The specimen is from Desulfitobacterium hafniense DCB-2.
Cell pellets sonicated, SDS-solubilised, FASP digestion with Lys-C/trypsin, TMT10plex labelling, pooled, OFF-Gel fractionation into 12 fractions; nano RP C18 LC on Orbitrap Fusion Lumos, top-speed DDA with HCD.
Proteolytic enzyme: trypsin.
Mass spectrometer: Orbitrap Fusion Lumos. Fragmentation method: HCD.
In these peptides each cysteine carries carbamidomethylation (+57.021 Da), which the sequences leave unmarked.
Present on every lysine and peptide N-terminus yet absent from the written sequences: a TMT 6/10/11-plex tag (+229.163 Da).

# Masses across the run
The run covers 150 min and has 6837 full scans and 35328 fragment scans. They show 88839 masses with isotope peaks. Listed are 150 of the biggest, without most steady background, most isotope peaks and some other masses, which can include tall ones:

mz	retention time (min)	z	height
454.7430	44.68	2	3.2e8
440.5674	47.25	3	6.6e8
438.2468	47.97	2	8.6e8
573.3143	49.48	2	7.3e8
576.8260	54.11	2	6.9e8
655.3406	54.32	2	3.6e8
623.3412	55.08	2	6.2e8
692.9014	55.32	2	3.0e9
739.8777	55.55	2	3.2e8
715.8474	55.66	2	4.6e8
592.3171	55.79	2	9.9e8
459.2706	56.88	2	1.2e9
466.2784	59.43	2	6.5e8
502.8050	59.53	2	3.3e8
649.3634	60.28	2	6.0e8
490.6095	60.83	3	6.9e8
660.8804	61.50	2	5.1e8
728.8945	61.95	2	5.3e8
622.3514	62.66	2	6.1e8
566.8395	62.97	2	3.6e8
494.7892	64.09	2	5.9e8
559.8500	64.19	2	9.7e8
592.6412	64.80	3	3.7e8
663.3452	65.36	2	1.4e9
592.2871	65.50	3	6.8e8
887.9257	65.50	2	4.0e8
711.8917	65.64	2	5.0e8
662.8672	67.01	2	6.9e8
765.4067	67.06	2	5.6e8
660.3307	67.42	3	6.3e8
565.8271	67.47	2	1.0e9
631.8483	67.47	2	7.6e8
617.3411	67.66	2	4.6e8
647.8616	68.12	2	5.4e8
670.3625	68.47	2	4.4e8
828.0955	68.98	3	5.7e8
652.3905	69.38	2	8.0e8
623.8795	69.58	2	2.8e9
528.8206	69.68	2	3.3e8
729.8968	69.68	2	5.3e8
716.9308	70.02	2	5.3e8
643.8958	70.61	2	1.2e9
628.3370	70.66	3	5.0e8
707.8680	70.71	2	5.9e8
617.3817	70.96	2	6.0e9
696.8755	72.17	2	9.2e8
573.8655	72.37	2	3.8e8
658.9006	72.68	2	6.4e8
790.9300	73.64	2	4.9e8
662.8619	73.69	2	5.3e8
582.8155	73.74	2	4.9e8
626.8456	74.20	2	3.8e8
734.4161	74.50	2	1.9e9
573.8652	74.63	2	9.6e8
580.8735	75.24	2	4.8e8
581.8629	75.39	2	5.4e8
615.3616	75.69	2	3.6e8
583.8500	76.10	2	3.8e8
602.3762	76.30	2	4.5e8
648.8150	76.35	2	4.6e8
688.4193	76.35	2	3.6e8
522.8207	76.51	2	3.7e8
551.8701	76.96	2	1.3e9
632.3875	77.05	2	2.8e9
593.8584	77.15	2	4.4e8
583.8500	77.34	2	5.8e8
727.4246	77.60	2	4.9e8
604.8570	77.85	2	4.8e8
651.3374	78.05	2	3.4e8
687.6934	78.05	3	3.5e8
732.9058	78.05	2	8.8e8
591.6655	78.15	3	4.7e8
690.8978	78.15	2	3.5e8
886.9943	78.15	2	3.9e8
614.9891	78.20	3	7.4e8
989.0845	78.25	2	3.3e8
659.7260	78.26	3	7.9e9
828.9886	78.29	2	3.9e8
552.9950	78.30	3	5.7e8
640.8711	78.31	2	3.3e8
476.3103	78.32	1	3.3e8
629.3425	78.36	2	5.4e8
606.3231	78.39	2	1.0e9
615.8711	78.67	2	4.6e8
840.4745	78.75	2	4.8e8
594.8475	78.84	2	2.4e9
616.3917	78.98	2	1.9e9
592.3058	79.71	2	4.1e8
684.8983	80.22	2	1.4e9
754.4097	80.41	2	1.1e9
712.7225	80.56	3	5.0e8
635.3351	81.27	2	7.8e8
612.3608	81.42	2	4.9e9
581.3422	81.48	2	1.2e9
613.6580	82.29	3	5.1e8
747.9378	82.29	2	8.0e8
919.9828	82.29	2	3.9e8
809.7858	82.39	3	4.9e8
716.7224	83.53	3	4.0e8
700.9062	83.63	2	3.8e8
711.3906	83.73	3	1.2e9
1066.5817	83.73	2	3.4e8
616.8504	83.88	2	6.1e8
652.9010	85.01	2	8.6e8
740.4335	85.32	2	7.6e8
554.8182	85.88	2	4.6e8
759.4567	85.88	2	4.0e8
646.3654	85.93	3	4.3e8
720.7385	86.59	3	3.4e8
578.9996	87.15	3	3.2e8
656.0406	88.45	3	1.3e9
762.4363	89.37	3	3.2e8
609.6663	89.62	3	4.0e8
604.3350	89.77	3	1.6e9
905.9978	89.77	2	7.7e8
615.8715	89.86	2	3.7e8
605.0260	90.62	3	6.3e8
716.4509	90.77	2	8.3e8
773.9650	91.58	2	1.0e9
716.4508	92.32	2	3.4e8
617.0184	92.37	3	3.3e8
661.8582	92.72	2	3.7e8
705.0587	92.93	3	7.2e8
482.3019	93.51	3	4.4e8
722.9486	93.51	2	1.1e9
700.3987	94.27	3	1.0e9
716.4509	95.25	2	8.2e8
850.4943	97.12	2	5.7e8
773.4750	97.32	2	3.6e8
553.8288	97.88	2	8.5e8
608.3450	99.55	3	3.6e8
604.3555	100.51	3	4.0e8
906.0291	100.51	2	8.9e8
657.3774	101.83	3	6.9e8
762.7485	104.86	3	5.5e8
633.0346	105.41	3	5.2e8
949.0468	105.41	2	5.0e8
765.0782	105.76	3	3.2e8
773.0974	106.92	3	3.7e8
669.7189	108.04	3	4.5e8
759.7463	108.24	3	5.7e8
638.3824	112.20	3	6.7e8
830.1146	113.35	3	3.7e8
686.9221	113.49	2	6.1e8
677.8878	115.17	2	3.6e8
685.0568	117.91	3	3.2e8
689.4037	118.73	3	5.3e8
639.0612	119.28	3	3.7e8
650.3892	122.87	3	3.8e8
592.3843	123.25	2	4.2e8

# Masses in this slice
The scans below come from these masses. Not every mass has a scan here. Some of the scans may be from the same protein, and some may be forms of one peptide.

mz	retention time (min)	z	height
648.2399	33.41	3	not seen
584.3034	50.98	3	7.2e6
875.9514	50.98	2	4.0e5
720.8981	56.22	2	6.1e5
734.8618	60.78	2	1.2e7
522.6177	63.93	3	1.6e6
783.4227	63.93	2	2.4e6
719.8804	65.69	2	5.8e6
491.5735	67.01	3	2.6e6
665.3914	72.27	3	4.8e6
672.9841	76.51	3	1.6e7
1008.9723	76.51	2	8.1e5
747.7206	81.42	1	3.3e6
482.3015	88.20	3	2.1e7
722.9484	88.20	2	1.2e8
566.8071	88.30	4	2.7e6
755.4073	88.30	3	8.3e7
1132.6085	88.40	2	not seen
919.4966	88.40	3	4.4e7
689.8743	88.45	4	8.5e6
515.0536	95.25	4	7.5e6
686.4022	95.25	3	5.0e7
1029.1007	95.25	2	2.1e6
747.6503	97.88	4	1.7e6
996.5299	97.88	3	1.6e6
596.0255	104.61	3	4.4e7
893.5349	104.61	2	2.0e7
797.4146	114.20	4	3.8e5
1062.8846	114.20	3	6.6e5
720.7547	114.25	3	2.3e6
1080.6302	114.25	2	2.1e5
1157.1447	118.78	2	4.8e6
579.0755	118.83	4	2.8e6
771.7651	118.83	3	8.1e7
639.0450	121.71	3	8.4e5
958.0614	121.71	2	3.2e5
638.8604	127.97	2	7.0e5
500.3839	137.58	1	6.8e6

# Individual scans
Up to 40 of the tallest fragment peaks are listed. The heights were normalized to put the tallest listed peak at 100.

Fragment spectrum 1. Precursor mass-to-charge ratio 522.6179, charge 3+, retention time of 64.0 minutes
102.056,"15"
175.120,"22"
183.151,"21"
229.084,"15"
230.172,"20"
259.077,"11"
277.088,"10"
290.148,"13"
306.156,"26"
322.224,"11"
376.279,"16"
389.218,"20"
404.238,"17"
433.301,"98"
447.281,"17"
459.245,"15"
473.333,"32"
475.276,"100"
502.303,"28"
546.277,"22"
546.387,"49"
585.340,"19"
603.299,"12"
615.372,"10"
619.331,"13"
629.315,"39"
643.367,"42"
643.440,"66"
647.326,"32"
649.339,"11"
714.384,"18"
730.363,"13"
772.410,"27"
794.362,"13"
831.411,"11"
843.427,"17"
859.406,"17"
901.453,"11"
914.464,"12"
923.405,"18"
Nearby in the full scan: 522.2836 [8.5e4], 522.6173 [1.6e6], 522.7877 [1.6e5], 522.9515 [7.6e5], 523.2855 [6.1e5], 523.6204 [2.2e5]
Possible peptides:
1. DNSTM(+15.99)EPLGK (near certain, 99%)
Source protein: Putative zinc-finger domain-containing protein (Dhaf_3163, B8G1D3)
Interpreted peaks: 102.06 immonium E; 230.17 whole tag; 322.22 y4^2; 376.28 y1; 433.30 y2; 459.25 b2; 546.28 b3; 546.39 y3; 619.33 a4; 629.32 b4-18; 643.44 y4; 647.33 b4; 730.36 b5-64; 794.36 b5; 859.41 b6-64; 923.41 b6

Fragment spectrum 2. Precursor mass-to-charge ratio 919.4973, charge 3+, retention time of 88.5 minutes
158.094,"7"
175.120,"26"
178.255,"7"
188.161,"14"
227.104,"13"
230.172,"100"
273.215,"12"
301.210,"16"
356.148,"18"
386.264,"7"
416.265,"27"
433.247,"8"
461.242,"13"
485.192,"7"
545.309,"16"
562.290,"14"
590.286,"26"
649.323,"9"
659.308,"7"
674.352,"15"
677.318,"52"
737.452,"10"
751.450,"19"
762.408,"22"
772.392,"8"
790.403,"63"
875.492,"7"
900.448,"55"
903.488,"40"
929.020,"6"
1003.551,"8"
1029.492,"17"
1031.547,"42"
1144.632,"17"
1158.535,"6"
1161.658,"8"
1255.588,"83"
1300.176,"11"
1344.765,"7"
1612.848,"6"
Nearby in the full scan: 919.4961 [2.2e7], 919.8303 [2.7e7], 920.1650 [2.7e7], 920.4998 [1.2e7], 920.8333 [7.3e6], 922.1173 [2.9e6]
Possible peptides:
1. ACESLIQIKPEEPEEEAGLR (near certain, 99%)
Source protein: 60 kDa chaperonin (Dhaf_0740, B8FW18)
Interpreted peaks: 158.09 y1-17; 175.12 y1; 227.10 int PE; 230.17 whole tag; 273.22 a1; 301.21 b1; 356.15 int PEE; 416.27 y4; 433.25 a2; 461.24 b2; 485.19 int EEPE; 545.31 y5; 562.29 a3; 590.29 b3; 649.32 a4; 659.31 b4-18; 674.35 y6; 677.32 b4; 751.45 b9^2; 762.41 a5; 772.39 b5-18; 790.40 b5; 875.49 a6; 900.45 y8; 903.49 b6; 929.02 b12^2; 1003.55 a7; 1029.49 y9; 1031.55 b7; 1144.63 b8; 1158.54 y10; 1255.59 y11; 1612.85 y12

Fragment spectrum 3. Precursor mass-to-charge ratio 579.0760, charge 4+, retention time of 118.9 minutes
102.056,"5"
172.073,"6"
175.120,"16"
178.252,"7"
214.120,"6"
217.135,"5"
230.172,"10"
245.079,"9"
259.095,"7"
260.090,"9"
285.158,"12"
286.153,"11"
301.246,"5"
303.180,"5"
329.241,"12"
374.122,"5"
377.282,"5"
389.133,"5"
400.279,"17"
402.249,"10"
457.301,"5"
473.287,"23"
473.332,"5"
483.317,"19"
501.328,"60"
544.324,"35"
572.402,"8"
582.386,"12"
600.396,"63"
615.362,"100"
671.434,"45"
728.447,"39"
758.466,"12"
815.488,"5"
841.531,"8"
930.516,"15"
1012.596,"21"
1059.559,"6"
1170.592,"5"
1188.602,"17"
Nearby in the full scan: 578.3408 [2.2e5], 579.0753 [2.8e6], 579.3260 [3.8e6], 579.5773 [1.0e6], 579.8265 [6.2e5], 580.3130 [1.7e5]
Possible peptides:
1. VATVASGDEEIGNLIAAAVQR (near certain, 99%)
Source protein: 60 kDa chaperonin (Dhaf_0740, B8FW18)
Interpreted peaks: 102.06 immonium E; 172.07 int GN; 175.12 y1; 214.12 int AAA; 230.17 whole tag; 245.08 int DE; 259.10 int EE; 260.09 int SGD; 285.16 int IGN; 286.15 y2-17; 301.25 a1; 303.18 y2; 329.24 b1; 374.12 int DEE; 389.13 int SGDE; 400.28 b2; 402.25 y3; 473.29 y4; 473.33 a3; 483.32 b3-18; 501.33 b3; 544.32 y5; 572.40 a4; 582.39 b4-18; 600.40 b4; 615.36 y6; 671.43 b5; 728.45 y7; 758.47 b6; 815.49 b7; 841.53 y8; 930.52 b8; 1012.60 y10; 1059.56 b9; 1170.59 b10-18; 1188.60 b10

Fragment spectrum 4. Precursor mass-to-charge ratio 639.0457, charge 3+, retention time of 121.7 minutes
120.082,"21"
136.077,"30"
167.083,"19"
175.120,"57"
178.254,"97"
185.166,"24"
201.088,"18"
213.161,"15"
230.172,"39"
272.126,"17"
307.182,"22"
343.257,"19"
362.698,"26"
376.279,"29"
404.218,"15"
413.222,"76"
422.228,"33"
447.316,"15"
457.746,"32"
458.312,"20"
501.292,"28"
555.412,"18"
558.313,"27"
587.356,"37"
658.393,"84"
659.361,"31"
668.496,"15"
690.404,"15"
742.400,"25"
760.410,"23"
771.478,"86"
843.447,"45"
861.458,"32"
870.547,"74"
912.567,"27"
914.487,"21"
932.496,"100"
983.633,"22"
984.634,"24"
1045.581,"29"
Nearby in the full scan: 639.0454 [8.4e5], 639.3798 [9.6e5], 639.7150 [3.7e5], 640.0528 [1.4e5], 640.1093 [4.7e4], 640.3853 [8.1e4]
Possible peptides:
1. VGDGTTTAIVLAQ(+0.98)ALVR (near certain, 99%)
Source protein: 60 kDa chaperonin (Dhaf_0740, B8FW18)
Interpreted peaks: 175.12 y1; 185.17 int IV-28; 201.09 int AQ(+0.98); 213.16 int IV; 230.17 whole tag; 272.13 int AQ(+0.98)A; 458.31 y4; 501.29 b3; 558.31 b4; 587.36 y5; 658.39 y6; 659.36 b5; 742.40 b6-18; 760.41 b6; 771.48 y7; 843.45 b7-18; 861.46 b7; 870.55 y8; 914.49 b8-18; 932.50 b8; 983.63 y9; 984.63 y9 13C; 1045.58 b9

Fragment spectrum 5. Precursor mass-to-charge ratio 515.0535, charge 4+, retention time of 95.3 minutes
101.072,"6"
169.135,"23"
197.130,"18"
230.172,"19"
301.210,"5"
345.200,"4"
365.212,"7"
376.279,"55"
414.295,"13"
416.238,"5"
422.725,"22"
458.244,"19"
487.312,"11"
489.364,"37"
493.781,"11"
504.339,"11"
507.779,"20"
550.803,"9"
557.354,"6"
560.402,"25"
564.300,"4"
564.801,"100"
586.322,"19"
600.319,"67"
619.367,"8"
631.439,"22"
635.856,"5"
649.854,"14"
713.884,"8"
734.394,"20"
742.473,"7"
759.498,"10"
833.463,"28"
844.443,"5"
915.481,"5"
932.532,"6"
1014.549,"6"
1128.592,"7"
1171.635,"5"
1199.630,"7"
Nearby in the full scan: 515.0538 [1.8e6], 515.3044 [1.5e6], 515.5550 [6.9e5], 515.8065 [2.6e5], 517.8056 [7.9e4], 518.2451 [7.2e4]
Possible peptides:
1. DRIDDAVNAVQAAIK (near certain, 99%)
Source protein: 60 kDa chaperonin (Dhaf_0740, B8FW18)
Interpreted peaks: 101.07 immonium Q; 230.17 whole tag; 345.20 b1; 365.21 b4^2; 376.28 y1; 422.73 b5^2; 458.24 b6^2; 489.36 y2; 507.78 b7^2; 560.40 y3; 564.80 b8^2; 600.32 b9^2; 631.44 y4; 649.85 b10^2; 713.88 b11^2; 742.47 y5-17; 759.50 y5; 844.44 b5; 915.48 b6; 1014.55 b7; 1128.59 b8; 1171.64 a9; 1199.63 b9

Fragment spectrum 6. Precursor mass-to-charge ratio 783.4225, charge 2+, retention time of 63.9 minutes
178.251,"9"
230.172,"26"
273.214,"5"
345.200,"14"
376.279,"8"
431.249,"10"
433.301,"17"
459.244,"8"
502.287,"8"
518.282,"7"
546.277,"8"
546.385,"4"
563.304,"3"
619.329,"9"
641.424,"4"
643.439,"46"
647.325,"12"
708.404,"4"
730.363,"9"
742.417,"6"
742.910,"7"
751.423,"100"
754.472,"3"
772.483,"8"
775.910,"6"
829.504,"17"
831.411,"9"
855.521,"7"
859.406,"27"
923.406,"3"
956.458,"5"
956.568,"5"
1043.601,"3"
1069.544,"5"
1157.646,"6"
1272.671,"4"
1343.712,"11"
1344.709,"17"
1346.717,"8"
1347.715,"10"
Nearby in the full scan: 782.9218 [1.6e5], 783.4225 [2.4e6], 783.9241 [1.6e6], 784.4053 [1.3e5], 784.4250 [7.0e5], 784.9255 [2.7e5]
The same neutral mass as scan 1, at another charge and at about the same time. Recurring here: scan 1's b2, b3, b4, b6, y1, y2, y3 and y4.
Possible peptides:
1. DNSTM(+15.99)EPLGK (near certain, 99%)
Source protein: Putative zinc-finger domain-containing protein (Dhaf_3163, B8G1D3)
Interpreted peaks: 230.17 whole tag; 345.20 b1; 376.28 y1; 431.25 a2; 433.30 y2; 459.24 b2; 518.28 a3; 546.28 b3; 546.39 y3; 619.33 a4; 643.44 y4; 647.33 b4; 730.36 b5-64; 751.42 prec-64^2; 754.47 y5-18; 772.48 y5; 855.52 y6-64; 859.41 b6-64; 923.41 b6; 956.46 b7-64; 956.57 y7-64; 1043.60 y8-64; 1069.54 b8-64; 1157.65 y9-64

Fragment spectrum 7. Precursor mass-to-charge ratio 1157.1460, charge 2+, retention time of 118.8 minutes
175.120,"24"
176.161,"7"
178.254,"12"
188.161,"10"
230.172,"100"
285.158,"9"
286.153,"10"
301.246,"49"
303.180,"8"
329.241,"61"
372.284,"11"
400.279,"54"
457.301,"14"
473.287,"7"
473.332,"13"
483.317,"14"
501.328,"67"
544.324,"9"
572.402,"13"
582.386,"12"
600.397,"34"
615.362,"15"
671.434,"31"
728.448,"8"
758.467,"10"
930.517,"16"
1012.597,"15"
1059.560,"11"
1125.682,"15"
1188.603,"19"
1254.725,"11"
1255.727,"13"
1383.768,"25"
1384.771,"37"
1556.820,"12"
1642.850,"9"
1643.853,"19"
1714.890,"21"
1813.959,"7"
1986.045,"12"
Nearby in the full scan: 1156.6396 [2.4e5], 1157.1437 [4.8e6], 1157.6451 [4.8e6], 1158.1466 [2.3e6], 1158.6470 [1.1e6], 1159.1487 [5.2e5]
Same neutral mass as scan 3, at another charge and at about the same time. Shared peaks include scan 3's b10, y1, y2, y4, y5, y6, y7 and y10.
Possible peptides:
1. VATVASGDEEIGNLIAAAVQR (near certain, 99%)
Source protein: 60 kDa chaperonin (Dhaf_0740, B8FW18)
Interpreted peaks: 175.12 y1; 230.17 whole tag; 285.16 int IGN; 286.15 y2-17; 301.25 a1; 303.18 y2; 329.24 b1; 372.28 a2; 400.28 b2; 473.29 y4; 473.33 a3; 483.32 b3-18; 501.33 b3; 544.32 y5; 572.40 a4; 582.39 b4-18; 600.40 b4; 615.36 y6; 671.43 b5; 728.45 y7; 758.47 b6; 930.52 b8; 1012.60 y10; 1059.56 b9; 1125.68 y11; 1188.60 b10; 1254.73 y12; 1255.73 y12 13C; 1383.77 y13; 1384.77 y13 13C; 1642.85 y16

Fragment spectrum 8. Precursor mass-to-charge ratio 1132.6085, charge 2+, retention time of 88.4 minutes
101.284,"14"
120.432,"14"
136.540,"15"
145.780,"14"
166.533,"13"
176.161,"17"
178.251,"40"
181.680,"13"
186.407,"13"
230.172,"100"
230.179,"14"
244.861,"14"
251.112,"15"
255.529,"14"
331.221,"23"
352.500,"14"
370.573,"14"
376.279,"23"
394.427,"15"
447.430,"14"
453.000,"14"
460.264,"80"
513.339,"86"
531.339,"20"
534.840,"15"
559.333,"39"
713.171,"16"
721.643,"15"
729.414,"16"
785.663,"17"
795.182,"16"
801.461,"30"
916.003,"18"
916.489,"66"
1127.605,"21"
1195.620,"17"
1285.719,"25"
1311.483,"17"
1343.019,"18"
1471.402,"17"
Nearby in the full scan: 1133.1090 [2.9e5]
Possible peptides:
1. TEVLEDPYIM(+15.99)VTDHK (near certain, 99%)
Source protein: 60 kDa chaperonin (Dhaf_0740, B8FW18)
Interpreted peaks: 230.17 whole tag; 331.22 b1; 376.28 y1; 460.26 b2; 513.34 y2; 531.34 a3; 559.33 b3; 729.41 y4; 801.46 b5; 916.49 b6

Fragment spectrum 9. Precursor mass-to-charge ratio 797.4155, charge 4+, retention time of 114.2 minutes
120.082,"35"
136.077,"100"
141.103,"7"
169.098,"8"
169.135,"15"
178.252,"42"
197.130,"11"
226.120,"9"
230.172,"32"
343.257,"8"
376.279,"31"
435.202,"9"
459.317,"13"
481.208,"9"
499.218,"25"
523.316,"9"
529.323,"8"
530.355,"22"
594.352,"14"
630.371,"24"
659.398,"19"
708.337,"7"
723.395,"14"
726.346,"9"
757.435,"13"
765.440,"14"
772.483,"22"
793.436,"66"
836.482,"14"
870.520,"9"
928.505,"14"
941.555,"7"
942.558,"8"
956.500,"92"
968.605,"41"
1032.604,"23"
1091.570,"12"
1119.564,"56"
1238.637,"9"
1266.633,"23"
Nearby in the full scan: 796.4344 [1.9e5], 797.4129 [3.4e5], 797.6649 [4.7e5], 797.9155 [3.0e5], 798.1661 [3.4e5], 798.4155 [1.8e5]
Possible peptides:
1. LGETYYYFYPAGTGDVQPVLEAM(+15.99)K (near certain, 99%)
Source protein: Phosphatidylglycerol lysyltransferase C-terminal domain-containing protein (Dhaf_2382, B8FTH7)
Interpreted peaks: 120.08 immonium F; 136.08 immonium Y; 141.10 int PA-28; 169.10 int PA; 169.14 int PV-28; 197.13 int PV; 226.12 int QP; 230.17 whole tag; 343.26 b1; 376.28 y1; 459.32 y2-64; 499.22 int PAGTGD; 523.32 y2; 529.32 b3; 530.36 y3-64; 594.35 y3; 630.37 b4; 659.40 y4-64; 723.40 y4; 765.44 a5; 772.48 y5-64; 793.44 b5; 836.48 y5; 928.51 a6; 956.50 b6; 968.61 y7-64; 1032.60 y7; 1091.57 a7; 1119.56 b7; 1238.64 a8; 1266.63 b8

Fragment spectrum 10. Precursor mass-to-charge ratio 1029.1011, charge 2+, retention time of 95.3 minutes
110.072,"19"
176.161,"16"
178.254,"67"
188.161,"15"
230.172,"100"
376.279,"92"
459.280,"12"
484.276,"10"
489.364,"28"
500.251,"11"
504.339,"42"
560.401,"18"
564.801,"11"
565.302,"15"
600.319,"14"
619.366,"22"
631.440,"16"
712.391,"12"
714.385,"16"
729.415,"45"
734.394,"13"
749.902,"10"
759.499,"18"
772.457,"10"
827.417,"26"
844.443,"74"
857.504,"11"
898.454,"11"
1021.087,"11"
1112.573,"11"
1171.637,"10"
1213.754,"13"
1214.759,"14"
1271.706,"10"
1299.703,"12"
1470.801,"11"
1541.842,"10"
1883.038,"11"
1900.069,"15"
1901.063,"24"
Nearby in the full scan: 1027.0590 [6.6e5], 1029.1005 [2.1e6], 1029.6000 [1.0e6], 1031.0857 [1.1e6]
Same neutral mass as scan 5, in a different charge state and at about the same time. The peaks in common include scan 5's b5, b8^2, b9^2, y1, y2, y3, y4 and y5.
Possible peptides:
1. DRIDDAVNAVQAAIK (near certain, 99%)
Source protein: 60 kDa chaperonin (Dhaf_0740, B8FW18)
Interpreted peaks: 230.17 whole tag; 376.28 y1; 484.28 b2-17; 489.36 y2; 500.25 int RIDD; 560.40 y3; 564.80 b8^2; 565.30 b8^2 13C; 600.32 b9^2; 631.44 y4; 712.39 b4-17; 729.42 b4; 759.50 y5; 827.42 b5-17; 844.44 b5; 898.45 b6-17; 1213.75 y10; 1214.76 y10 13C

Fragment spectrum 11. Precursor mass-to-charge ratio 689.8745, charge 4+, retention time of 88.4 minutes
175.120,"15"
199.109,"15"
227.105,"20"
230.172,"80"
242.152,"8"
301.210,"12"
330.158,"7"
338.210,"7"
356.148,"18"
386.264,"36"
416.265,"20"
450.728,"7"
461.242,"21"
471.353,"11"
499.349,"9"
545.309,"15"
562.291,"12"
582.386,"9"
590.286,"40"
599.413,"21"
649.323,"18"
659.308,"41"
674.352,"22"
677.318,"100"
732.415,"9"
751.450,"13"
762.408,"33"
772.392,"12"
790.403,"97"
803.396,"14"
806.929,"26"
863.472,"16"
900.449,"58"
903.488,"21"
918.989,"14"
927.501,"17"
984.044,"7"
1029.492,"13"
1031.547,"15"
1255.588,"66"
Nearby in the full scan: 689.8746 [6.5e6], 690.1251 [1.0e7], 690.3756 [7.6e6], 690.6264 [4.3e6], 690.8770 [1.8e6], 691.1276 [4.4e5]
Same neutral mass as scan 2, at another charge and at about the same time. Shared peaks include that scan's b9^2, y1, y4, y5, y6, y8, y9 and y11.
Possible peptides:
1. ACESLIQIKPEEPEEEAGLR (near certain, 99%)
Source protein: 60 kDa chaperonin (Dhaf_0740, B8FW18)
Interpreted peaks: 175.12 y1; 199.11 int PE-28; 227.11 int PE; 230.17 whole tag; 242.15 int IQ; 301.21 b1; 356.15 int PEE; 416.27 y4; 450.73 y8^2; 461.24 b2; 471.35 int IK; 545.31 y5; 562.29 a3; 590.29 b3; 599.41 int QIK; 649.32 a4; 659.31 b4-18; 674.35 y6; 677.32 b4; 751.45 b9^2; 762.41 a5; 772.39 b5-18; 790.40 b5; 803.40 y7; 806.93 y12^2; 863.47 y13^2; 900.45 y8; 903.49 b6; 918.99 y14-17^2; 927.50 y14^2; 984.04 y15^2; 1029.49 y9; 1031.55 b7; 1255.59 y11

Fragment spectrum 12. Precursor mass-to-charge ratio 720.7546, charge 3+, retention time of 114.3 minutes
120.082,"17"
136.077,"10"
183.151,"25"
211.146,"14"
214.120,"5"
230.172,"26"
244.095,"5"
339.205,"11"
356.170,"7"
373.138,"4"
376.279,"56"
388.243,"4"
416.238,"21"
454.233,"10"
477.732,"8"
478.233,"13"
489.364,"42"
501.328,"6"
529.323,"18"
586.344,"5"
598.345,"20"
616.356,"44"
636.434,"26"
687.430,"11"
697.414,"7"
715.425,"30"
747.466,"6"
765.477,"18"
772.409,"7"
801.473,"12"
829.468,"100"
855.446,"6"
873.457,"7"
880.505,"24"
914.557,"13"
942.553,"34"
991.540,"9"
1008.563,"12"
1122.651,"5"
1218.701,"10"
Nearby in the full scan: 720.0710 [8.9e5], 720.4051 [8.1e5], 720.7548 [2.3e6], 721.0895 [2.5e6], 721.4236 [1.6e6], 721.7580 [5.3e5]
Possible peptides:
1. GEISVNLPLQDEFLK (near certain, 99%)
Source protein: Putative zinc-finger domain-containing protein (Dhaf_3163, B8G1D3)
Interpreted peaks: 120.08 immonium F; 183.15 int LP-28; 211.15 int LP; 214.12 int VN; 230.17 whole tag; 244.10 int QD; 339.21 int PLQ; 373.14 int QDE; 376.28 y1; 388.24 a2; 416.24 b2; 454.23 int PLQD; 489.36 y2; 501.33 a3; 529.32 b3; 598.35 b4-18; 616.36 b4; 636.43 y3; 687.43 a5; 697.41 b5-18; 715.43 b5; 747.47 y4-18; 765.48 y4; 801.47 a6; 829.47 b6; 880.51 y5; 914.56 a7; 942.55 b7; 991.54 y6-17; 1008.56 y6; 1218.70 y8

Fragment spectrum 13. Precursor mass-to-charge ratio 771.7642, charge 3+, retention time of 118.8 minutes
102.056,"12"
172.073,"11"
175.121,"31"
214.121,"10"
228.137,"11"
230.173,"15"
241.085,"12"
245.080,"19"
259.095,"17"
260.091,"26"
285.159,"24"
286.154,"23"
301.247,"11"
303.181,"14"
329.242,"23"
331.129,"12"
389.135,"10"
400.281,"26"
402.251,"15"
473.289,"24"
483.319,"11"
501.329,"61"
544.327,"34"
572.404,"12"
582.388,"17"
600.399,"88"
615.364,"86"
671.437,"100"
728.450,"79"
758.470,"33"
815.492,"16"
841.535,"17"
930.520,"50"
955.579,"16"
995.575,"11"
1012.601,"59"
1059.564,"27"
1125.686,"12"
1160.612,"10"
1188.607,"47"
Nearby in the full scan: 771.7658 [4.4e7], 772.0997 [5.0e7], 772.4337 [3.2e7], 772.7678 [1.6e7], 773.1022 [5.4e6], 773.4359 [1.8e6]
Same neutral mass as scan 3, at another charge and at about the same time. The peaks in common include scan 3's y2, y3, y4, y5, y6, y7, y8 and y10.
Possible peptides:
1. VATVASGDEEIGNLIAAAVQR (near certain, 99%)
Source protein: 60 kDa chaperonin (Dhaf_0740, B8FW18)
Interpreted peaks: 102.06 immonium E; 172.07 int GN; 175.12 y1; 214.12 int AAA; 228.14 int NL; 230.17 whole tag; 241.09 int EE-18; 245.08 int DE; 259.10 int EE; 260.09 int SGD; 285.16 int IGN; 286.15 y2-17; 301.25 a1; 303.18 y2; 329.24 b1; 331.13 int ASGD; 389.14 int SGDE; 400.28 b2; 402.25 y3; 473.29 y4; 483.32 b3-18; 501.33 b3; 544.33 y5; 572.40 a4; 582.39 b4-18; 600.40 b4; 615.36 y6; 671.44 b5; 728.45 y7; 758.47 b6; 815.49 b7; 841.54 y8; 930.52 b8; 955.58 y9; 995.58 y10-17; 1012.60 y10; 1059.56 b9; 1125.69 y11; 1160.61 a10; 1188.61 b10

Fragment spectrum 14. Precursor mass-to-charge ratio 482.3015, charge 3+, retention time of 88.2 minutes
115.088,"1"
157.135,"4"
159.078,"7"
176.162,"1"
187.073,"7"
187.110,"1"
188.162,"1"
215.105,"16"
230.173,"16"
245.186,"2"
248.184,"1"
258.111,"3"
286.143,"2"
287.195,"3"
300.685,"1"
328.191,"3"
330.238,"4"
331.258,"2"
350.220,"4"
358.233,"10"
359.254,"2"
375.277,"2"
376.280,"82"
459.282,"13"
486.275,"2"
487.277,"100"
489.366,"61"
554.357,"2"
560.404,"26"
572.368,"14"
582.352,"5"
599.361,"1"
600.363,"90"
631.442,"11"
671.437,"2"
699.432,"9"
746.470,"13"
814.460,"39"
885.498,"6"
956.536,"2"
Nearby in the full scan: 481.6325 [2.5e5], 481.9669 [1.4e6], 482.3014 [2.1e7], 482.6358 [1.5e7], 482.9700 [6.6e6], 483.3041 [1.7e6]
Possible peptides:
1. GAEIVDAALK (near certain, 99%)
Source protein: 60 kDa chaperonin (Dhaf_0740, B8FW18)
Interpreted peaks: 159.08 int DA-28; 187.07 int DA; 187.11 int VD-28; 215.11 int VD; 230.17 whole tag; 245.19 y2^2; 258.11 int DAA; 286.14 int VDA; 287.20 b1; 328.19 int IVD; 330.24 a2; 358.23 b2; 359.25 y1-17; 376.28 y1; 459.28 a3; 487.28 b3; 489.37 y2; 560.40 y3; 572.37 a4; 582.35 b4-18; 600.36 b4; 631.44 y4; 671.44 a5; 699.43 b5; 746.47 y5; 814.46 b6; 885.50 b7; 956.54 b8

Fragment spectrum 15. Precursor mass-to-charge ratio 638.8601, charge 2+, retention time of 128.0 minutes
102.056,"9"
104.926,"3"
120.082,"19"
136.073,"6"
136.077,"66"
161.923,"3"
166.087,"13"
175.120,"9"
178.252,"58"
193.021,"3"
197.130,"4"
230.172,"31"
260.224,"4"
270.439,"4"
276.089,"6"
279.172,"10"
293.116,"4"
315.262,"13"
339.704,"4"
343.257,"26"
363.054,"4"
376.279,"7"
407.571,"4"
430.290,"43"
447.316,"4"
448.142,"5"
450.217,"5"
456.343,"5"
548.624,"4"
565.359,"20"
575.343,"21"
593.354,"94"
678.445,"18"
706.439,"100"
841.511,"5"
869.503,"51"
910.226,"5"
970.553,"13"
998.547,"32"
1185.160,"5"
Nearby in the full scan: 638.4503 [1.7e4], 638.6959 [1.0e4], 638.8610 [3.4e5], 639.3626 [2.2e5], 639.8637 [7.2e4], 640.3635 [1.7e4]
Possible peptides:
1. ISYIYEIF (near certain, 99%)
Source protein: 60 kDa chaperonin (Dhaf_0740, B8FW18)
Interpreted peaks: 102.06 immonium E; 120.08 immonium F; 136.08 immonium Y; 166.09 y1; 230.17 whole tag; 279.17 y2; 293.12 int YE; 315.26 a1; 343.26 b1; 430.29 b2; 565.36 a3; 575.34 b3-18; 593.35 b3; 678.45 a4; 706.44 b4; 841.51 a5; 869.50 b5; 970.55 a6; 998.55 b6

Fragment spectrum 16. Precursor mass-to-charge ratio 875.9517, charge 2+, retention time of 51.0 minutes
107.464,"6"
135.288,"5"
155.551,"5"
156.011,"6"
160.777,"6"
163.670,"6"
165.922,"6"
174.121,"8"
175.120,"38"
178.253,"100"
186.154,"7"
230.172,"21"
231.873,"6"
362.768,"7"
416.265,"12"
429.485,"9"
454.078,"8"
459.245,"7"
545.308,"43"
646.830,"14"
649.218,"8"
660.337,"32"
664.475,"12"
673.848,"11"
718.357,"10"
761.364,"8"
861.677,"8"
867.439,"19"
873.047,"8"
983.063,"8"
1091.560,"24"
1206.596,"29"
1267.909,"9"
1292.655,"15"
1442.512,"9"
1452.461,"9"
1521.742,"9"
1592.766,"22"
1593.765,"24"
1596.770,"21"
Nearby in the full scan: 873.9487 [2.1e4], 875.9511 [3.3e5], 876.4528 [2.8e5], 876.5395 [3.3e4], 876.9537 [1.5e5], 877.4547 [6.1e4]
Possible peptides:
1. NDCKDDEQLR (near certain, 99%)
Source protein: Phosphatidylglycerol lysyltransferase C-terminal domain-containing protein (Dhaf_2382, B8FTH7)
Interpreted peaks: 175.12 y1; 230.17 whole tag; 416.27 y3; 459.25 b2; 545.31 y4; 646.83 y8^2; 660.34 y5; 867.44 prec-17^2; 1091.56 b5; 1206.60 b6; 1292.66 y8

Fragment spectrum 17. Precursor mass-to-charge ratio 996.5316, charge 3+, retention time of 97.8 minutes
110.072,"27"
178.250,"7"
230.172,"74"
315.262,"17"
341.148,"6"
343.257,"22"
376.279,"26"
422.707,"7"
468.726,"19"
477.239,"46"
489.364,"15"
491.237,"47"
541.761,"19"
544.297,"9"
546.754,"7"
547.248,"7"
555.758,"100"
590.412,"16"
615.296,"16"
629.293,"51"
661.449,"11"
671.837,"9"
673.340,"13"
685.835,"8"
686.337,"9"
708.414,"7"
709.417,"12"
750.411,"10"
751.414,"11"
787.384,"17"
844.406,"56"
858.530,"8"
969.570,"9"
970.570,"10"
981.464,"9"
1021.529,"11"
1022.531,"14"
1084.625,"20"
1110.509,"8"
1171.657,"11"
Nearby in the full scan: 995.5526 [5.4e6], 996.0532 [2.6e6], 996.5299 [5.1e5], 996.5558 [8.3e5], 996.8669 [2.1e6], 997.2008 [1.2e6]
Possible peptides:
1. DAQENGHEFIVLGISPENM(+15.99)ATLK (near certain, 99%)
Source protein: Phosphatidylglycerol lysyltransferase C-terminal domain-containing protein (Dhaf_2382, B8FTH7)
Interpreted peaks: 110.07 immonium H; 230.17 whole tag; 341.15 int PEN; 376.28 y1; 489.36 y2; 491.24 b7^2; 544.30 b3; 546.75 b8-18^2; 547.25 b8-17^2; 555.76 b8^2; 590.41 y3; 629.29 b9^2; 661.45 y4; 673.34 b4; 685.84 b10^2; 686.34 b10^2 13C; 751.41 y12-17^2; 787.38 b5; 844.41 b6; 858.53 y6-64; 981.46 b7; 1084.63 y8-64; 1110.51 b8; 1171.66 y9-64

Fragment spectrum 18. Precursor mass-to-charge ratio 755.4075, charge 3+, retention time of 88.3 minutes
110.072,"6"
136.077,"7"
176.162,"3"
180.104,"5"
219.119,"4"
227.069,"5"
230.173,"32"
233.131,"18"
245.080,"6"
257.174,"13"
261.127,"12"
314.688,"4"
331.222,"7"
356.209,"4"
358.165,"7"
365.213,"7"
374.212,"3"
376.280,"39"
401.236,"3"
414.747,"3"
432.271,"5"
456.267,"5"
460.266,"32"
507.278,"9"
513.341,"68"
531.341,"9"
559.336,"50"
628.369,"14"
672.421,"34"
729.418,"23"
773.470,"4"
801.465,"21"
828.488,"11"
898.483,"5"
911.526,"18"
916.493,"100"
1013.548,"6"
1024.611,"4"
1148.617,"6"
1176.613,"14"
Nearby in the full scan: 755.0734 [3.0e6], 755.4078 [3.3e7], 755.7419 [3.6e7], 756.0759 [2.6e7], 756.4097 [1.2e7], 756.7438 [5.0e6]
The same neutral mass as scan 8, at another charge and at about the same time. The peaks in common include that scan's b1, b2, b3, b5, b6, y1, y2 and y4.
Possible peptides:
1. TEVLEDPYIM(+15.99)VTDHK (near certain, 99%)
Source protein: 60 kDa chaperonin (Dhaf_0740, B8FW18)
Interpreted peaks: 110.07 immonium H; 136.08 immonium Y; 227.07 int ED-18; 230.17 whole tag; 233.13 int PY-28; 245.08 int ED; 257.17 y2^2; 261.13 int PY; 314.69 y3^2; 331.22 b1; 356.21 y4-18^2; 358.17 int LED; 365.21 y4^2; 374.21 int PYI; 376.28 y1; 414.75 y5^2; 432.27 a2; 460.27 b2; 513.34 y2; 531.34 a3; 559.34 b3; 628.37 y3; 672.42 b4; 729.42 y4; 773.47 a5; 801.47 b5; 828.49 y5; 898.48 b6-18; 911.53 y6-64; 916.49 b6; 1013.55 b7; 1024.61 y7-64; 1148.62 a8; 1176.61 b8

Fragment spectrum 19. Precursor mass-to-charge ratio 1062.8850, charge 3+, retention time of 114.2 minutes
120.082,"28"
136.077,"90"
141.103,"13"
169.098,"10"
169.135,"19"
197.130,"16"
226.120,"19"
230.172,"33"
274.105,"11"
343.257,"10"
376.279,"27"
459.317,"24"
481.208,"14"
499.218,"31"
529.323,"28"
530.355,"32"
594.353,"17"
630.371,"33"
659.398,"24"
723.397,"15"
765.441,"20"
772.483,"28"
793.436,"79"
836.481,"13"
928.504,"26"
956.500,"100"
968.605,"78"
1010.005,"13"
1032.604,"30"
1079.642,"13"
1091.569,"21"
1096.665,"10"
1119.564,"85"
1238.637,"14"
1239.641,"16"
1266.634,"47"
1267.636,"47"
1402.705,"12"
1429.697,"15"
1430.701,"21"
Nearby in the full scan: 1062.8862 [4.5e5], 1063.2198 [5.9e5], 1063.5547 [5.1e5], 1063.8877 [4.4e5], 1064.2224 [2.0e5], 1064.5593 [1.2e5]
Same neutral mass as scan 9, at another charge and at about the same time. Shared peaks include that scan's b6, b7, b8, y1, y3, y4, y5 and y7.
Possible peptides:
1. LGETYYYFYPAGTGDVQPVLEAM(+15.99)K (near certain, 99%)
Source protein: Phosphatidylglycerol lysyltransferase C-terminal domain-containing protein (Dhaf_2382, B8FTH7)
Interpreted peaks: 120.08 immonium F; 136.08 immonium Y; 141.10 int PA-28; 169.10 int PA; 169.14 int PV-28; 197.13 int PV; 226.12 int QP; 230.17 whole tag; 274.11 int TGD; 343.26 b1; 376.28 y1; 459.32 y2-64; 499.22 int PAGTGD; 529.32 b3; 530.36 y3-64; 594.35 y3; 630.37 b4; 659.40 y4-64; 723.40 y4; 765.44 a5; 772.48 y5-64; 793.44 b5; 836.48 y5; 928.50 a6; 956.50 b6; 968.61 y7-64; 1032.60 y7; 1091.57 a7; 1096.67 y8-64; 1119.56 b7; 1238.64 a8; 1239.64 a8 13C; 1266.63 b8; 1267.64 b8 13C; 1429.70 b9; 1430.70 b9 13C

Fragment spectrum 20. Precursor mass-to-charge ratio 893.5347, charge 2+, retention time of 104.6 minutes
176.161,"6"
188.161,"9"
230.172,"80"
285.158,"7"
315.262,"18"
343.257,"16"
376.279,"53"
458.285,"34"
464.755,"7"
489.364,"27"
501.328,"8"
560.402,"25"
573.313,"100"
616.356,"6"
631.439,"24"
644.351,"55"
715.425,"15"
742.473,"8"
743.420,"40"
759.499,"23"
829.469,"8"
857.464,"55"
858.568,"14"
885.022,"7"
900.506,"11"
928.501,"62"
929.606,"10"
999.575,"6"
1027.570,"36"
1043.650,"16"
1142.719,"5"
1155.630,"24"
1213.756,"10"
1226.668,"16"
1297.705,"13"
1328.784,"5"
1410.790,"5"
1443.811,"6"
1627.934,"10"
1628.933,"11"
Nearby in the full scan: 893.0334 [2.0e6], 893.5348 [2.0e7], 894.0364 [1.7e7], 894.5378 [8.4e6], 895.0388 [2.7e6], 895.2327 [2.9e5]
Against scan 5, the neutral mass is about 271.13 Da lighter. Recurring here: scan 5's y1, y2, y3, y4 and y5. Moved by the same mass: scan 5's b5 to 573.31 (b3 here), b6 to 644.35 (b4 here), b7 to 743.42 (b5 here), b8 to 857.46 (b6 here), b9 to 928.50 (b7 here).
Possible peptides:
1. IDDAVNAVQAAIK (near certain, 99%)
Source protein: 60 kDa chaperonin (Dhaf_0740, B8FW18)
Interpreted peaks: 230.17 whole tag; 285.16 int AVN; 315.26 a1; 343.26 b1; 376.28 y1; 458.29 b2; 489.36 y2; 560.40 y3; 573.31 b3; 616.36 a4; 631.44 y4; 644.35 b4; 715.43 a5; 742.47 y5-17; 743.42 b5; 759.50 y5; 829.47 a6; 857.46 b6; 858.57 y6; 885.02 prec-17^2; 900.51 a7; 928.50 b7; 929.61 y7; 999.58 a8; 1027.57 b8; 1043.65 y8; 1142.72 y9; 1155.63 b9; 1213.76 y10; 1226.67 b10; 1297.71 b11; 1328.78 y11; 1410.79 b12; 1443.81 y12

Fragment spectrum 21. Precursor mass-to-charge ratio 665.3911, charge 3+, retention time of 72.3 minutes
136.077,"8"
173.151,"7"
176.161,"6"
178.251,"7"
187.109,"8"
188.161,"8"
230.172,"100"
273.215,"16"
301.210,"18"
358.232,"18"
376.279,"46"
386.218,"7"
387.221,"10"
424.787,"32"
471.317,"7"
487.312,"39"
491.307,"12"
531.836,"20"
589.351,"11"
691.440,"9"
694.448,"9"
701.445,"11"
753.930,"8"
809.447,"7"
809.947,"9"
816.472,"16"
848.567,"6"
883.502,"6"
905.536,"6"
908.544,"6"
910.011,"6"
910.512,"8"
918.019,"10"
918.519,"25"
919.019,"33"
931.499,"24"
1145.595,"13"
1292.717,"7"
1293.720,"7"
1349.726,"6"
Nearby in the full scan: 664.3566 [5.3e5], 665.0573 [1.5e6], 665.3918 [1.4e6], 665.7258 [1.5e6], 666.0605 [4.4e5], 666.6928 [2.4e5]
Possible peptides:
1. AGIM(+15.99)EIADIFVVNK (toss-up, 40%)
Source protein: LAO/AO transport system ATPase (Dhaf_2690, B8FWA4), if the peptide is right
Interpreted peaks: 230.17 whole tag; 273.22 a1; 301.21 b1; 358.23 b2; 376.28 y1; 471.32 b3

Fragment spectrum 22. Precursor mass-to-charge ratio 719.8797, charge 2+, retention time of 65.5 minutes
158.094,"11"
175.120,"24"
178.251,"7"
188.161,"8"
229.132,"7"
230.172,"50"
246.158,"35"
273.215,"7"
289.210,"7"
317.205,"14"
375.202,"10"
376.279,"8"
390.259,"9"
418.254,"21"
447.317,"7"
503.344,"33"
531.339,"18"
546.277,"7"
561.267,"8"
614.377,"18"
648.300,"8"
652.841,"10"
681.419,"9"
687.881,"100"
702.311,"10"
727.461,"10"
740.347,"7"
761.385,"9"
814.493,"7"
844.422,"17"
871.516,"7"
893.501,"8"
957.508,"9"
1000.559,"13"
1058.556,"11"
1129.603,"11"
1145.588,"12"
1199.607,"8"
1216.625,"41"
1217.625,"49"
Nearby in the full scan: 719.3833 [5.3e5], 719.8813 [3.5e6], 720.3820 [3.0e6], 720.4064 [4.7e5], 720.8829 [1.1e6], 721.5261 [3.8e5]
Possible peptides:
1. STIM(+15.99)LSGEEAR (near certain, 99%)
Source protein: 60 kDa chaperonin (Dhaf_0740, B8FW18)
Interpreted peaks: 158.09 y1-17; 175.12 y1; 229.13 y2-17; 230.17 whole tag; 246.16 y2; 289.21 a1; 317.21 b1; 375.20 y3; 390.26 a2; 418.25 b2; 503.34 a3; 531.34 b3; 561.27 y5; 614.38 b4-64; 648.30 y6; 687.88 prec-64^2; 727.46 b5-64; 761.39 y7; 814.49 b6-64; 844.42 y8-64; 871.52 b7-64; 957.51 y9-64; 1000.56 b8-64; 1058.56 y10-64; 1129.60 b9-64

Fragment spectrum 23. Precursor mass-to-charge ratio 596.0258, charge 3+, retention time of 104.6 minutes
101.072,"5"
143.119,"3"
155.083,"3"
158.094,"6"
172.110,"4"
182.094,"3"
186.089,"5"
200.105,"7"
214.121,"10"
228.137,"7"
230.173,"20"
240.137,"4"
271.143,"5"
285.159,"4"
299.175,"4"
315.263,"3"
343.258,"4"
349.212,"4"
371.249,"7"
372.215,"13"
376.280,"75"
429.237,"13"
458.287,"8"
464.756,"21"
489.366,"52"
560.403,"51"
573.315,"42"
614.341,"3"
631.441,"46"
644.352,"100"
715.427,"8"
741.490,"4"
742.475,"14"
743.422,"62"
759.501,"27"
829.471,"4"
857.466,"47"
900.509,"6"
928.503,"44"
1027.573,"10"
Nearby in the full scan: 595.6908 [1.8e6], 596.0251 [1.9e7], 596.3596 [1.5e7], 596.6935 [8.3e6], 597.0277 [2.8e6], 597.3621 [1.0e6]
Same neutral mass as scan 20, in a different charge state and at about the same time. The peaks in common include that scan's b6, b7, b8, y1, y2, y3, y4 and y5.
Possible peptides:
1. IDDAVNAVQAAIK (near certain, 99%)
Source protein: 60 kDa chaperonin (Dhaf_0740, B8FW18)
Interpreted peaks: 101.07 immonium Q; 158.09 int NA-28; 172.11 int QA-28; 186.09 int NA; 200.11 int QA; 214.12 int VN; 228.14 int VQ; 230.17 whole tag; 271.14 int QAA; 285.16 int AVN; 299.18 int AVQ; 315.26 a1; 343.26 b1; 376.28 y1; 458.29 b2; 489.37 y2; 560.40 y3; 573.32 b3; 631.44 y4; 644.35 b4; 715.43 a5; 742.48 y5-17; 743.42 b5; 759.50 y5; 829.47 a6; 857.47 b6; 900.51 a7; 928.50 b7; 1027.57 b8

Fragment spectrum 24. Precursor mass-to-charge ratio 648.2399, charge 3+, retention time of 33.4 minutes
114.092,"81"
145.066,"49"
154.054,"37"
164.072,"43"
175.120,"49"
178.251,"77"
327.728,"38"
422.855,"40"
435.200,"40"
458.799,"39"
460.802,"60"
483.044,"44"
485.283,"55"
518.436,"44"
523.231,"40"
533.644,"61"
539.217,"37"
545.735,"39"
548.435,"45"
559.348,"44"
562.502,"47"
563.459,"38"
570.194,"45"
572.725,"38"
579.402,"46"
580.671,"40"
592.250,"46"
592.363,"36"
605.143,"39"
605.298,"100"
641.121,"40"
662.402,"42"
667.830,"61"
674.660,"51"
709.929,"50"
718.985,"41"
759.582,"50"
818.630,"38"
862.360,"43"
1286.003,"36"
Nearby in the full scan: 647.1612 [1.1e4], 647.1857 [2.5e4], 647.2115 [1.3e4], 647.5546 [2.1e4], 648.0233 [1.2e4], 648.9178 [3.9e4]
Possible peptides: not identified

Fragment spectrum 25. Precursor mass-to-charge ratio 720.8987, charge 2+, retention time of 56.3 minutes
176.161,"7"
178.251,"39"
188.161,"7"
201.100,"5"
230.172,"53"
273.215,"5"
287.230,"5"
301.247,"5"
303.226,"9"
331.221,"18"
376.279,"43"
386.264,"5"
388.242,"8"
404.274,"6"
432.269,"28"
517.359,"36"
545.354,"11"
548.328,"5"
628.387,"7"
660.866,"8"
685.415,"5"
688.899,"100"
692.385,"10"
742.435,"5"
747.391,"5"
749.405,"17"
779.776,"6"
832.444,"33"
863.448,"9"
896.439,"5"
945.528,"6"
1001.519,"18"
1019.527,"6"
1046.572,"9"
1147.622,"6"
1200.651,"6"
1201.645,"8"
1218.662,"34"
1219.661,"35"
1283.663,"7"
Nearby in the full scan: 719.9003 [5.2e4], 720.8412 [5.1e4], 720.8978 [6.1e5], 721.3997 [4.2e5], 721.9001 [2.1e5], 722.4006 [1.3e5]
Possible peptides:
1. TTIM(+15.99)GGSGDK (near certain, 99%)
Source protein: 60 kDa chaperonin (Dhaf_0740, B8FW18)
Interpreted peaks: 230.17 whole tag; 303.23 a1; 331.22 b1; 376.28 y1; 404.27 a2; 432.27 b2; 517.36 a3; 545.35 b3; 548.33 y3; 628.39 b4-64; 685.42 b5-64; 688.90 prec-64^2; 692.39 b4; 742.44 b6-64; 749.41 b5; 832.44 y7-64; 896.44 y7; 945.53 y8-64; 1001.52 b9-64; 1046.57 y9-64

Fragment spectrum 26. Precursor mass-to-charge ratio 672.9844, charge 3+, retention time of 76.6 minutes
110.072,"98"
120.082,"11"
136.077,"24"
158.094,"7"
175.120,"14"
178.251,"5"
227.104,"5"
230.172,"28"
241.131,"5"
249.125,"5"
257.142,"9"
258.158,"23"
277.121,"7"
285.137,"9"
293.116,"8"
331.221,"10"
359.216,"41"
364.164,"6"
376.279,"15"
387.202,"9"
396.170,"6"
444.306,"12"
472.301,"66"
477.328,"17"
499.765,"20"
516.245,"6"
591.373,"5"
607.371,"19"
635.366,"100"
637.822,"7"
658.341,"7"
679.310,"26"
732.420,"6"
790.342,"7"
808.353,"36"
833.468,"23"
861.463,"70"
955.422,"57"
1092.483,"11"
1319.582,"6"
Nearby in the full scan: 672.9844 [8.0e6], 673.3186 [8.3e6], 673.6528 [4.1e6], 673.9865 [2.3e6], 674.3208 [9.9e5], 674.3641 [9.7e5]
Possible peptides:
1. ELYPEHFEYEEM(+15.99)R (near certain, 99%)
Source protein: Phosphatidylglycerol lysyltransferase C-terminal domain-containing protein (Dhaf_2382, B8FTH7)
Interpreted peaks: 110.07 immonium H; 120.08 immonium F; 136.08 immonium Y; 158.09 y1-17; 175.12 y1; 227.10 int PE; 230.17 whole tag; 249.13 int FE-28; 257.14 int HF-28; 258.16 y2-64; 277.12 int FE; 285.14 int HF; 293.12 int EY; 331.22 a1; 359.22 b1; 364.16 int PEH; 387.20 y3-64; 444.31 a2; 472.30 b2; 499.77 b6^2; 516.25 y4-64; 607.37 a3; 635.37 b3; 637.82 b8^2; 679.31 y5-64; 732.42 b4; 808.35 y6-64; 833.47 a5; 861.46 b5; 955.42 y7-64; 1092.48 y8-64

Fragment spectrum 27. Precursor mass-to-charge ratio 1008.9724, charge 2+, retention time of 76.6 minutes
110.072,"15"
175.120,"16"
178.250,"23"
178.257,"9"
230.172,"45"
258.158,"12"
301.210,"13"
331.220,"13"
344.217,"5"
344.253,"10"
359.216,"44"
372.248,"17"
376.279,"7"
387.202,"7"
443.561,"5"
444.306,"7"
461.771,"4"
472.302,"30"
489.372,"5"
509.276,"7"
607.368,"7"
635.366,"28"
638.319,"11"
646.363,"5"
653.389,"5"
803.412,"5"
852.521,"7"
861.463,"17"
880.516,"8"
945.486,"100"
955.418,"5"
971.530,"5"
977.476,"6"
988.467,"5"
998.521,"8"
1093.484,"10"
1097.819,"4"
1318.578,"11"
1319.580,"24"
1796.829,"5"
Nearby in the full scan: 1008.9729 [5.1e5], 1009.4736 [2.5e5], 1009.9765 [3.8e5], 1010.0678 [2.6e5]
The same neutral mass as scan 26, at another charge and at about the same time. The peaks in common include that scan's b1, b2, b3, b5 and y1.
Possible peptides:
1. ELYPEHFEYEEM(+15.99)R (near certain, 99%)
Source protein: Phosphatidylglycerol lysyltransferase C-terminal domain-containing protein (Dhaf_2382, B8FTH7)
Interpreted peaks: 110.07 immonium H; 175.12 y1; 230.17 whole tag; 258.16 y2-64; 331.22 a1; 359.22 b1; 387.20 y3-64; 444.31 a2; 472.30 b2; 607.37 a3; 635.37 b3; 861.46 b5; 955.42 y7-64; 998.52 b6; 1318.58 y10-64

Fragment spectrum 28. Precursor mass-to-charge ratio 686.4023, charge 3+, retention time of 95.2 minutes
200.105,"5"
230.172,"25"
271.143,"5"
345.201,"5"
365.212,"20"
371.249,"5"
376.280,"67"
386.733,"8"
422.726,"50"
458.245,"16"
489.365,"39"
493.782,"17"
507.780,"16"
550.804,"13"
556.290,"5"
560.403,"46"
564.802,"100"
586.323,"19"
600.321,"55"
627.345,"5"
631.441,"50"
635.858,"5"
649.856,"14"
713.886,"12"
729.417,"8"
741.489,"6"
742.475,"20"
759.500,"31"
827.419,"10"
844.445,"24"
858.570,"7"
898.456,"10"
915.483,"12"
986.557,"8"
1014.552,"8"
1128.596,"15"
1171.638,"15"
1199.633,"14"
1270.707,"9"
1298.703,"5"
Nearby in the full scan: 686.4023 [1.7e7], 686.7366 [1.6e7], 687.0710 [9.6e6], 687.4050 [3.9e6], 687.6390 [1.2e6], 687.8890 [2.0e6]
The same neutral mass as scan 5, at another charge and at about the same time. The peaks in common include scan 5's b9^2, b10^2, b11^2, y1, y2, y3, y4 and y5.
Possible peptides:
1. DRIDDAVNAVQAAIK (near certain, 99%)
Source protein: 60 kDa chaperonin (Dhaf_0740, B8FW18)
Interpreted peaks: 200.11 int QA; 230.17 whole tag; 271.14 int QAA; 345.20 b1; 365.21 b4^2; 376.28 y1; 422.73 b5^2; 458.25 b6^2; 489.37 y2; 507.78 b7^2; 556.29 b8-17^2; 560.40 y3; 564.80 b8^2; 600.32 b9^2; 631.44 y4; 649.86 b10^2; 713.89 b11^2; 729.42 b4; 742.48 y5-17; 759.50 y5; 827.42 b5-17; 844.45 b5; 858.57 y6; 898.46 b6-17; 915.48 b6; 986.56 a7; 1014.55 b7; 1128.60 b8; 1171.64 a9; 1199.63 b9; 1270.71 a10; 1298.70 b10

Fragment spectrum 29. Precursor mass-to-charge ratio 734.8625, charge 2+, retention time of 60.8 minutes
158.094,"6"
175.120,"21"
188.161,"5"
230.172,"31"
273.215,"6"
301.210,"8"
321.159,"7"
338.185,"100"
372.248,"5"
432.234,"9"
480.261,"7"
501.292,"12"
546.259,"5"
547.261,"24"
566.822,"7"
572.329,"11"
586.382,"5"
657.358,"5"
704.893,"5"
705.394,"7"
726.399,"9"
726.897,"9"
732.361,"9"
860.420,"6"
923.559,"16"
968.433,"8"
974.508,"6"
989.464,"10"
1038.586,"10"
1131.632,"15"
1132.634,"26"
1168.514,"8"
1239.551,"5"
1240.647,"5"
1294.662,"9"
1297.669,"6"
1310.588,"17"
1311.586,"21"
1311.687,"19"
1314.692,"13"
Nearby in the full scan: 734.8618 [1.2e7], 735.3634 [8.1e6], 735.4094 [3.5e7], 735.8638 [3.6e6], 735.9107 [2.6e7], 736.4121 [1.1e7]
Possible peptides:
1. AAEACQEFASR (near certain, 99%)
Source protein: 60 kDa chaperonin (Dhaf_0740, B8FW18)
Interpreted peaks: 158.09 y1-17; 175.12 y1; 230.17 whole tag; 273.22 a1; 301.21 b1; 372.25 b2; 480.26 y4; 501.29 b3; 572.33 b4; 732.36 b5; 860.42 b6; 968.43 y8; 989.46 b7; 1168.51 y10
Probable co-eluting peptide: SDDIKDYR (2+), giving 338.19 y2; 432.23 b2; 547.26 b3; 923.56 y5; 1038.59 y6; 1132.63 b6

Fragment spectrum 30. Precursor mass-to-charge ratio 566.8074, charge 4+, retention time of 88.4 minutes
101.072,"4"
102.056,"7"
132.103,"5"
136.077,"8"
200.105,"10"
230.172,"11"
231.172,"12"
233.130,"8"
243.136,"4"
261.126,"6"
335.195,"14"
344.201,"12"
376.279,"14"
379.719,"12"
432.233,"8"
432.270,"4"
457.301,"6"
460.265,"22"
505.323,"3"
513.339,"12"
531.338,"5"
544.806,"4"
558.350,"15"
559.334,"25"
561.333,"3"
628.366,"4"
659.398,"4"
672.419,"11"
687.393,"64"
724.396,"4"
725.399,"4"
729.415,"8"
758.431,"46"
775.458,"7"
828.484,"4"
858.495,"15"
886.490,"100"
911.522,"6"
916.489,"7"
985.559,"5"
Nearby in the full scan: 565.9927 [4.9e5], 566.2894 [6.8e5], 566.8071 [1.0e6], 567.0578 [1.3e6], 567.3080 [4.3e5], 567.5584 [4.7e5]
The same neutral mass as scan 18, at another charge and at about the same time. Shared peaks include that scan's b3, b4, b6, y1, y2, y3, y4 and y5.
Possible peptides:
1. TEVLEDPYIM(+15.99)VTDHK (near certain, 99%)
Source protein: 60 kDa chaperonin (Dhaf_0740, B8FW18)
Interpreted peaks: 102.06 immonium E; 136.08 immonium Y; 230.17 whole tag; 376.28 y1; 432.27 a2; 460.27 b2; 513.34 y2; 531.34 a3; 544.81 y7^2; 559.33 b3; 628.37 y3; 672.42 b4; 729.42 y4; 828.48 y5; 911.52 y6-64; 916.49 b6

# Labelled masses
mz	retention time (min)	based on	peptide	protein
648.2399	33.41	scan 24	no label	-
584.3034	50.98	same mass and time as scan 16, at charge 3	NDCKDDEQLR	Phosphatidylglycerol lysyltransferase C-terminal domain-containing protein (B8FTH7)
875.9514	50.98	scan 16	NDCKDDEQLR	Phosphatidylglycerol lysyltransferase C-terminal domain-containing protein (B8FTH7)
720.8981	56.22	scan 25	TTIM(+15.99)GGSGDK	60 kDa chaperonin (B8FW18)
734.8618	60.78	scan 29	AAEACQEFASR	60 kDa chaperonin (B8FW18)
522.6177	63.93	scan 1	DNSTM(+15.99)EPLGK	Putative zinc-finger domain-containing protein (B8G1D3)
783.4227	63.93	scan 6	DNSTM(+15.99)EPLGK	Putative zinc-finger domain-containing protein (B8G1D3)
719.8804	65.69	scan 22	STIM(+15.99)LSGEEAR	60 kDa chaperonin (B8FW18)
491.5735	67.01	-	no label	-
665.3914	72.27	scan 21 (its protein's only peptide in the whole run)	AGIM(+15.99)EIADIFVVNK (only a guess)	LAO/AO transport system ATPase (B8FWA4), if the peptide is right (rests on one peptide)
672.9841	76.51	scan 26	ELYPEHFEYEEM(+15.99)R	Phosphatidylglycerol lysyltransferase C-terminal domain-containing protein (B8FTH7)
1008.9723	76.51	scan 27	ELYPEHFEYEEM(+15.99)R	Phosphatidylglycerol lysyltransferase C-terminal domain-containing protein (B8FTH7)
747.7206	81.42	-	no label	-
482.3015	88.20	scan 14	GAEIVDAALK	60 kDa chaperonin (B8FW18)
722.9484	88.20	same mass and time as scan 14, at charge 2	GAEIVDAALK	60 kDa chaperonin (B8FW18)
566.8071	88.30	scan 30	TEVLEDPYIM(+15.99)VTDHK	60 kDa chaperonin (B8FW18)
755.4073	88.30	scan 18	TEVLEDPYIM(+15.99)VTDHK	60 kDa chaperonin (B8FW18)
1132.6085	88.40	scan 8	TEVLEDPYIM(+15.99)VTDHK	60 kDa chaperonin (B8FW18)
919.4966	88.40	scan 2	ACESLIQIKPEEPEEEAGLR	60 kDa chaperonin (B8FW18)
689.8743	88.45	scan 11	ACESLIQIKPEEPEEEAGLR	60 kDa chaperonin (B8FW18)
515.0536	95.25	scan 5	DRIDDAVNAVQAAIK	60 kDa chaperonin (B8FW18)
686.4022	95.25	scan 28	DRIDDAVNAVQAAIK	60 kDa chaperonin (B8FW18)
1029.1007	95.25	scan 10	DRIDDAVNAVQAAIK	60 kDa chaperonin (B8FW18)
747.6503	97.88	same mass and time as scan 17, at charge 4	DAQENGHEFIVLGISPENM(+15.99)ATLK	Phosphatidylglycerol lysyltransferase C-terminal domain-containing protein (B8FTH7)
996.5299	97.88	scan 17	DAQENGHEFIVLGISPENM(+15.99)ATLK	Phosphatidylglycerol lysyltransferase C-terminal domain-containing protein (B8FTH7)
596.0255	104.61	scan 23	IDDAVNAVQAAIK	60 kDa chaperonin (B8FW18)
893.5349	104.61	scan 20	IDDAVNAVQAAIK	60 kDa chaperonin (B8FW18)
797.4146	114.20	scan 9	LGETYYYFYPAGTGDVQPVLEAM(+15.99)K	Phosphatidylglycerol lysyltransferase C-terminal domain-containing protein (B8FTH7)
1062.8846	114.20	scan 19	LGETYYYFYPAGTGDVQPVLEAM(+15.99)K	Phosphatidylglycerol lysyltransferase C-terminal domain-containing protein (B8FTH7)
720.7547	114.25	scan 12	GEISVNLPLQDEFLK	Putative zinc-finger domain-containing protein (B8G1D3)
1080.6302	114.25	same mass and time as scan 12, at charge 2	GEISVNLPLQDEFLK	Putative zinc-finger domain-containing protein (B8G1D3)
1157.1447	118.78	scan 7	VATVASGDEEIGNLIAAAVQR	60 kDa chaperonin (B8FW18)
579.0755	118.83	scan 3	VATVASGDEEIGNLIAAAVQR	60 kDa chaperonin (B8FW18)
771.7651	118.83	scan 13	VATVASGDEEIGNLIAAAVQR	60 kDa chaperonin (B8FW18)
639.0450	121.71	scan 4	VGDGTTTAIVLAQ(+0.98)ALVR	60 kDa chaperonin (B8FW18)
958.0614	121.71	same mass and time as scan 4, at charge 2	VGDGTTTAIVLAQ(+0.98)ALVR	60 kDa chaperonin (B8FW18)
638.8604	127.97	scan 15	ISYIYEIF	60 kDa chaperonin (B8FW18)
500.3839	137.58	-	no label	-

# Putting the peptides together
- Scans 1, 6 and 12: 2 peptides of Putative zinc-finger domain-containing protein (Dhaf_3163, B8G1D3). These scans cover residues 200-209 and 261-275 of its 525 residues.
- Scans 2, 3, 4, 5, 7, 8, 10, 11, 13, 14, 15, 18, 20, 22, 23, 25, 28, 29 and 30: 11 peptides of 60 kDa chaperonin (Dhaf_0740, B8FW18). These scans cover residues 2-12, 84-100, 122-131, 146-166, 210-232, 328-337, 344-354, 392-406 and 420-439 of its 523 residues.
- Scans 9, 16, 17, 19, 26 and 27: 4 peptides of Phosphatidylglycerol lysyltransferase C-terminal domain-containing protein (Dhaf_2382, B8FTH7). These scans cover residues 58-81, 83-118 and 178-187 of its 299 residues.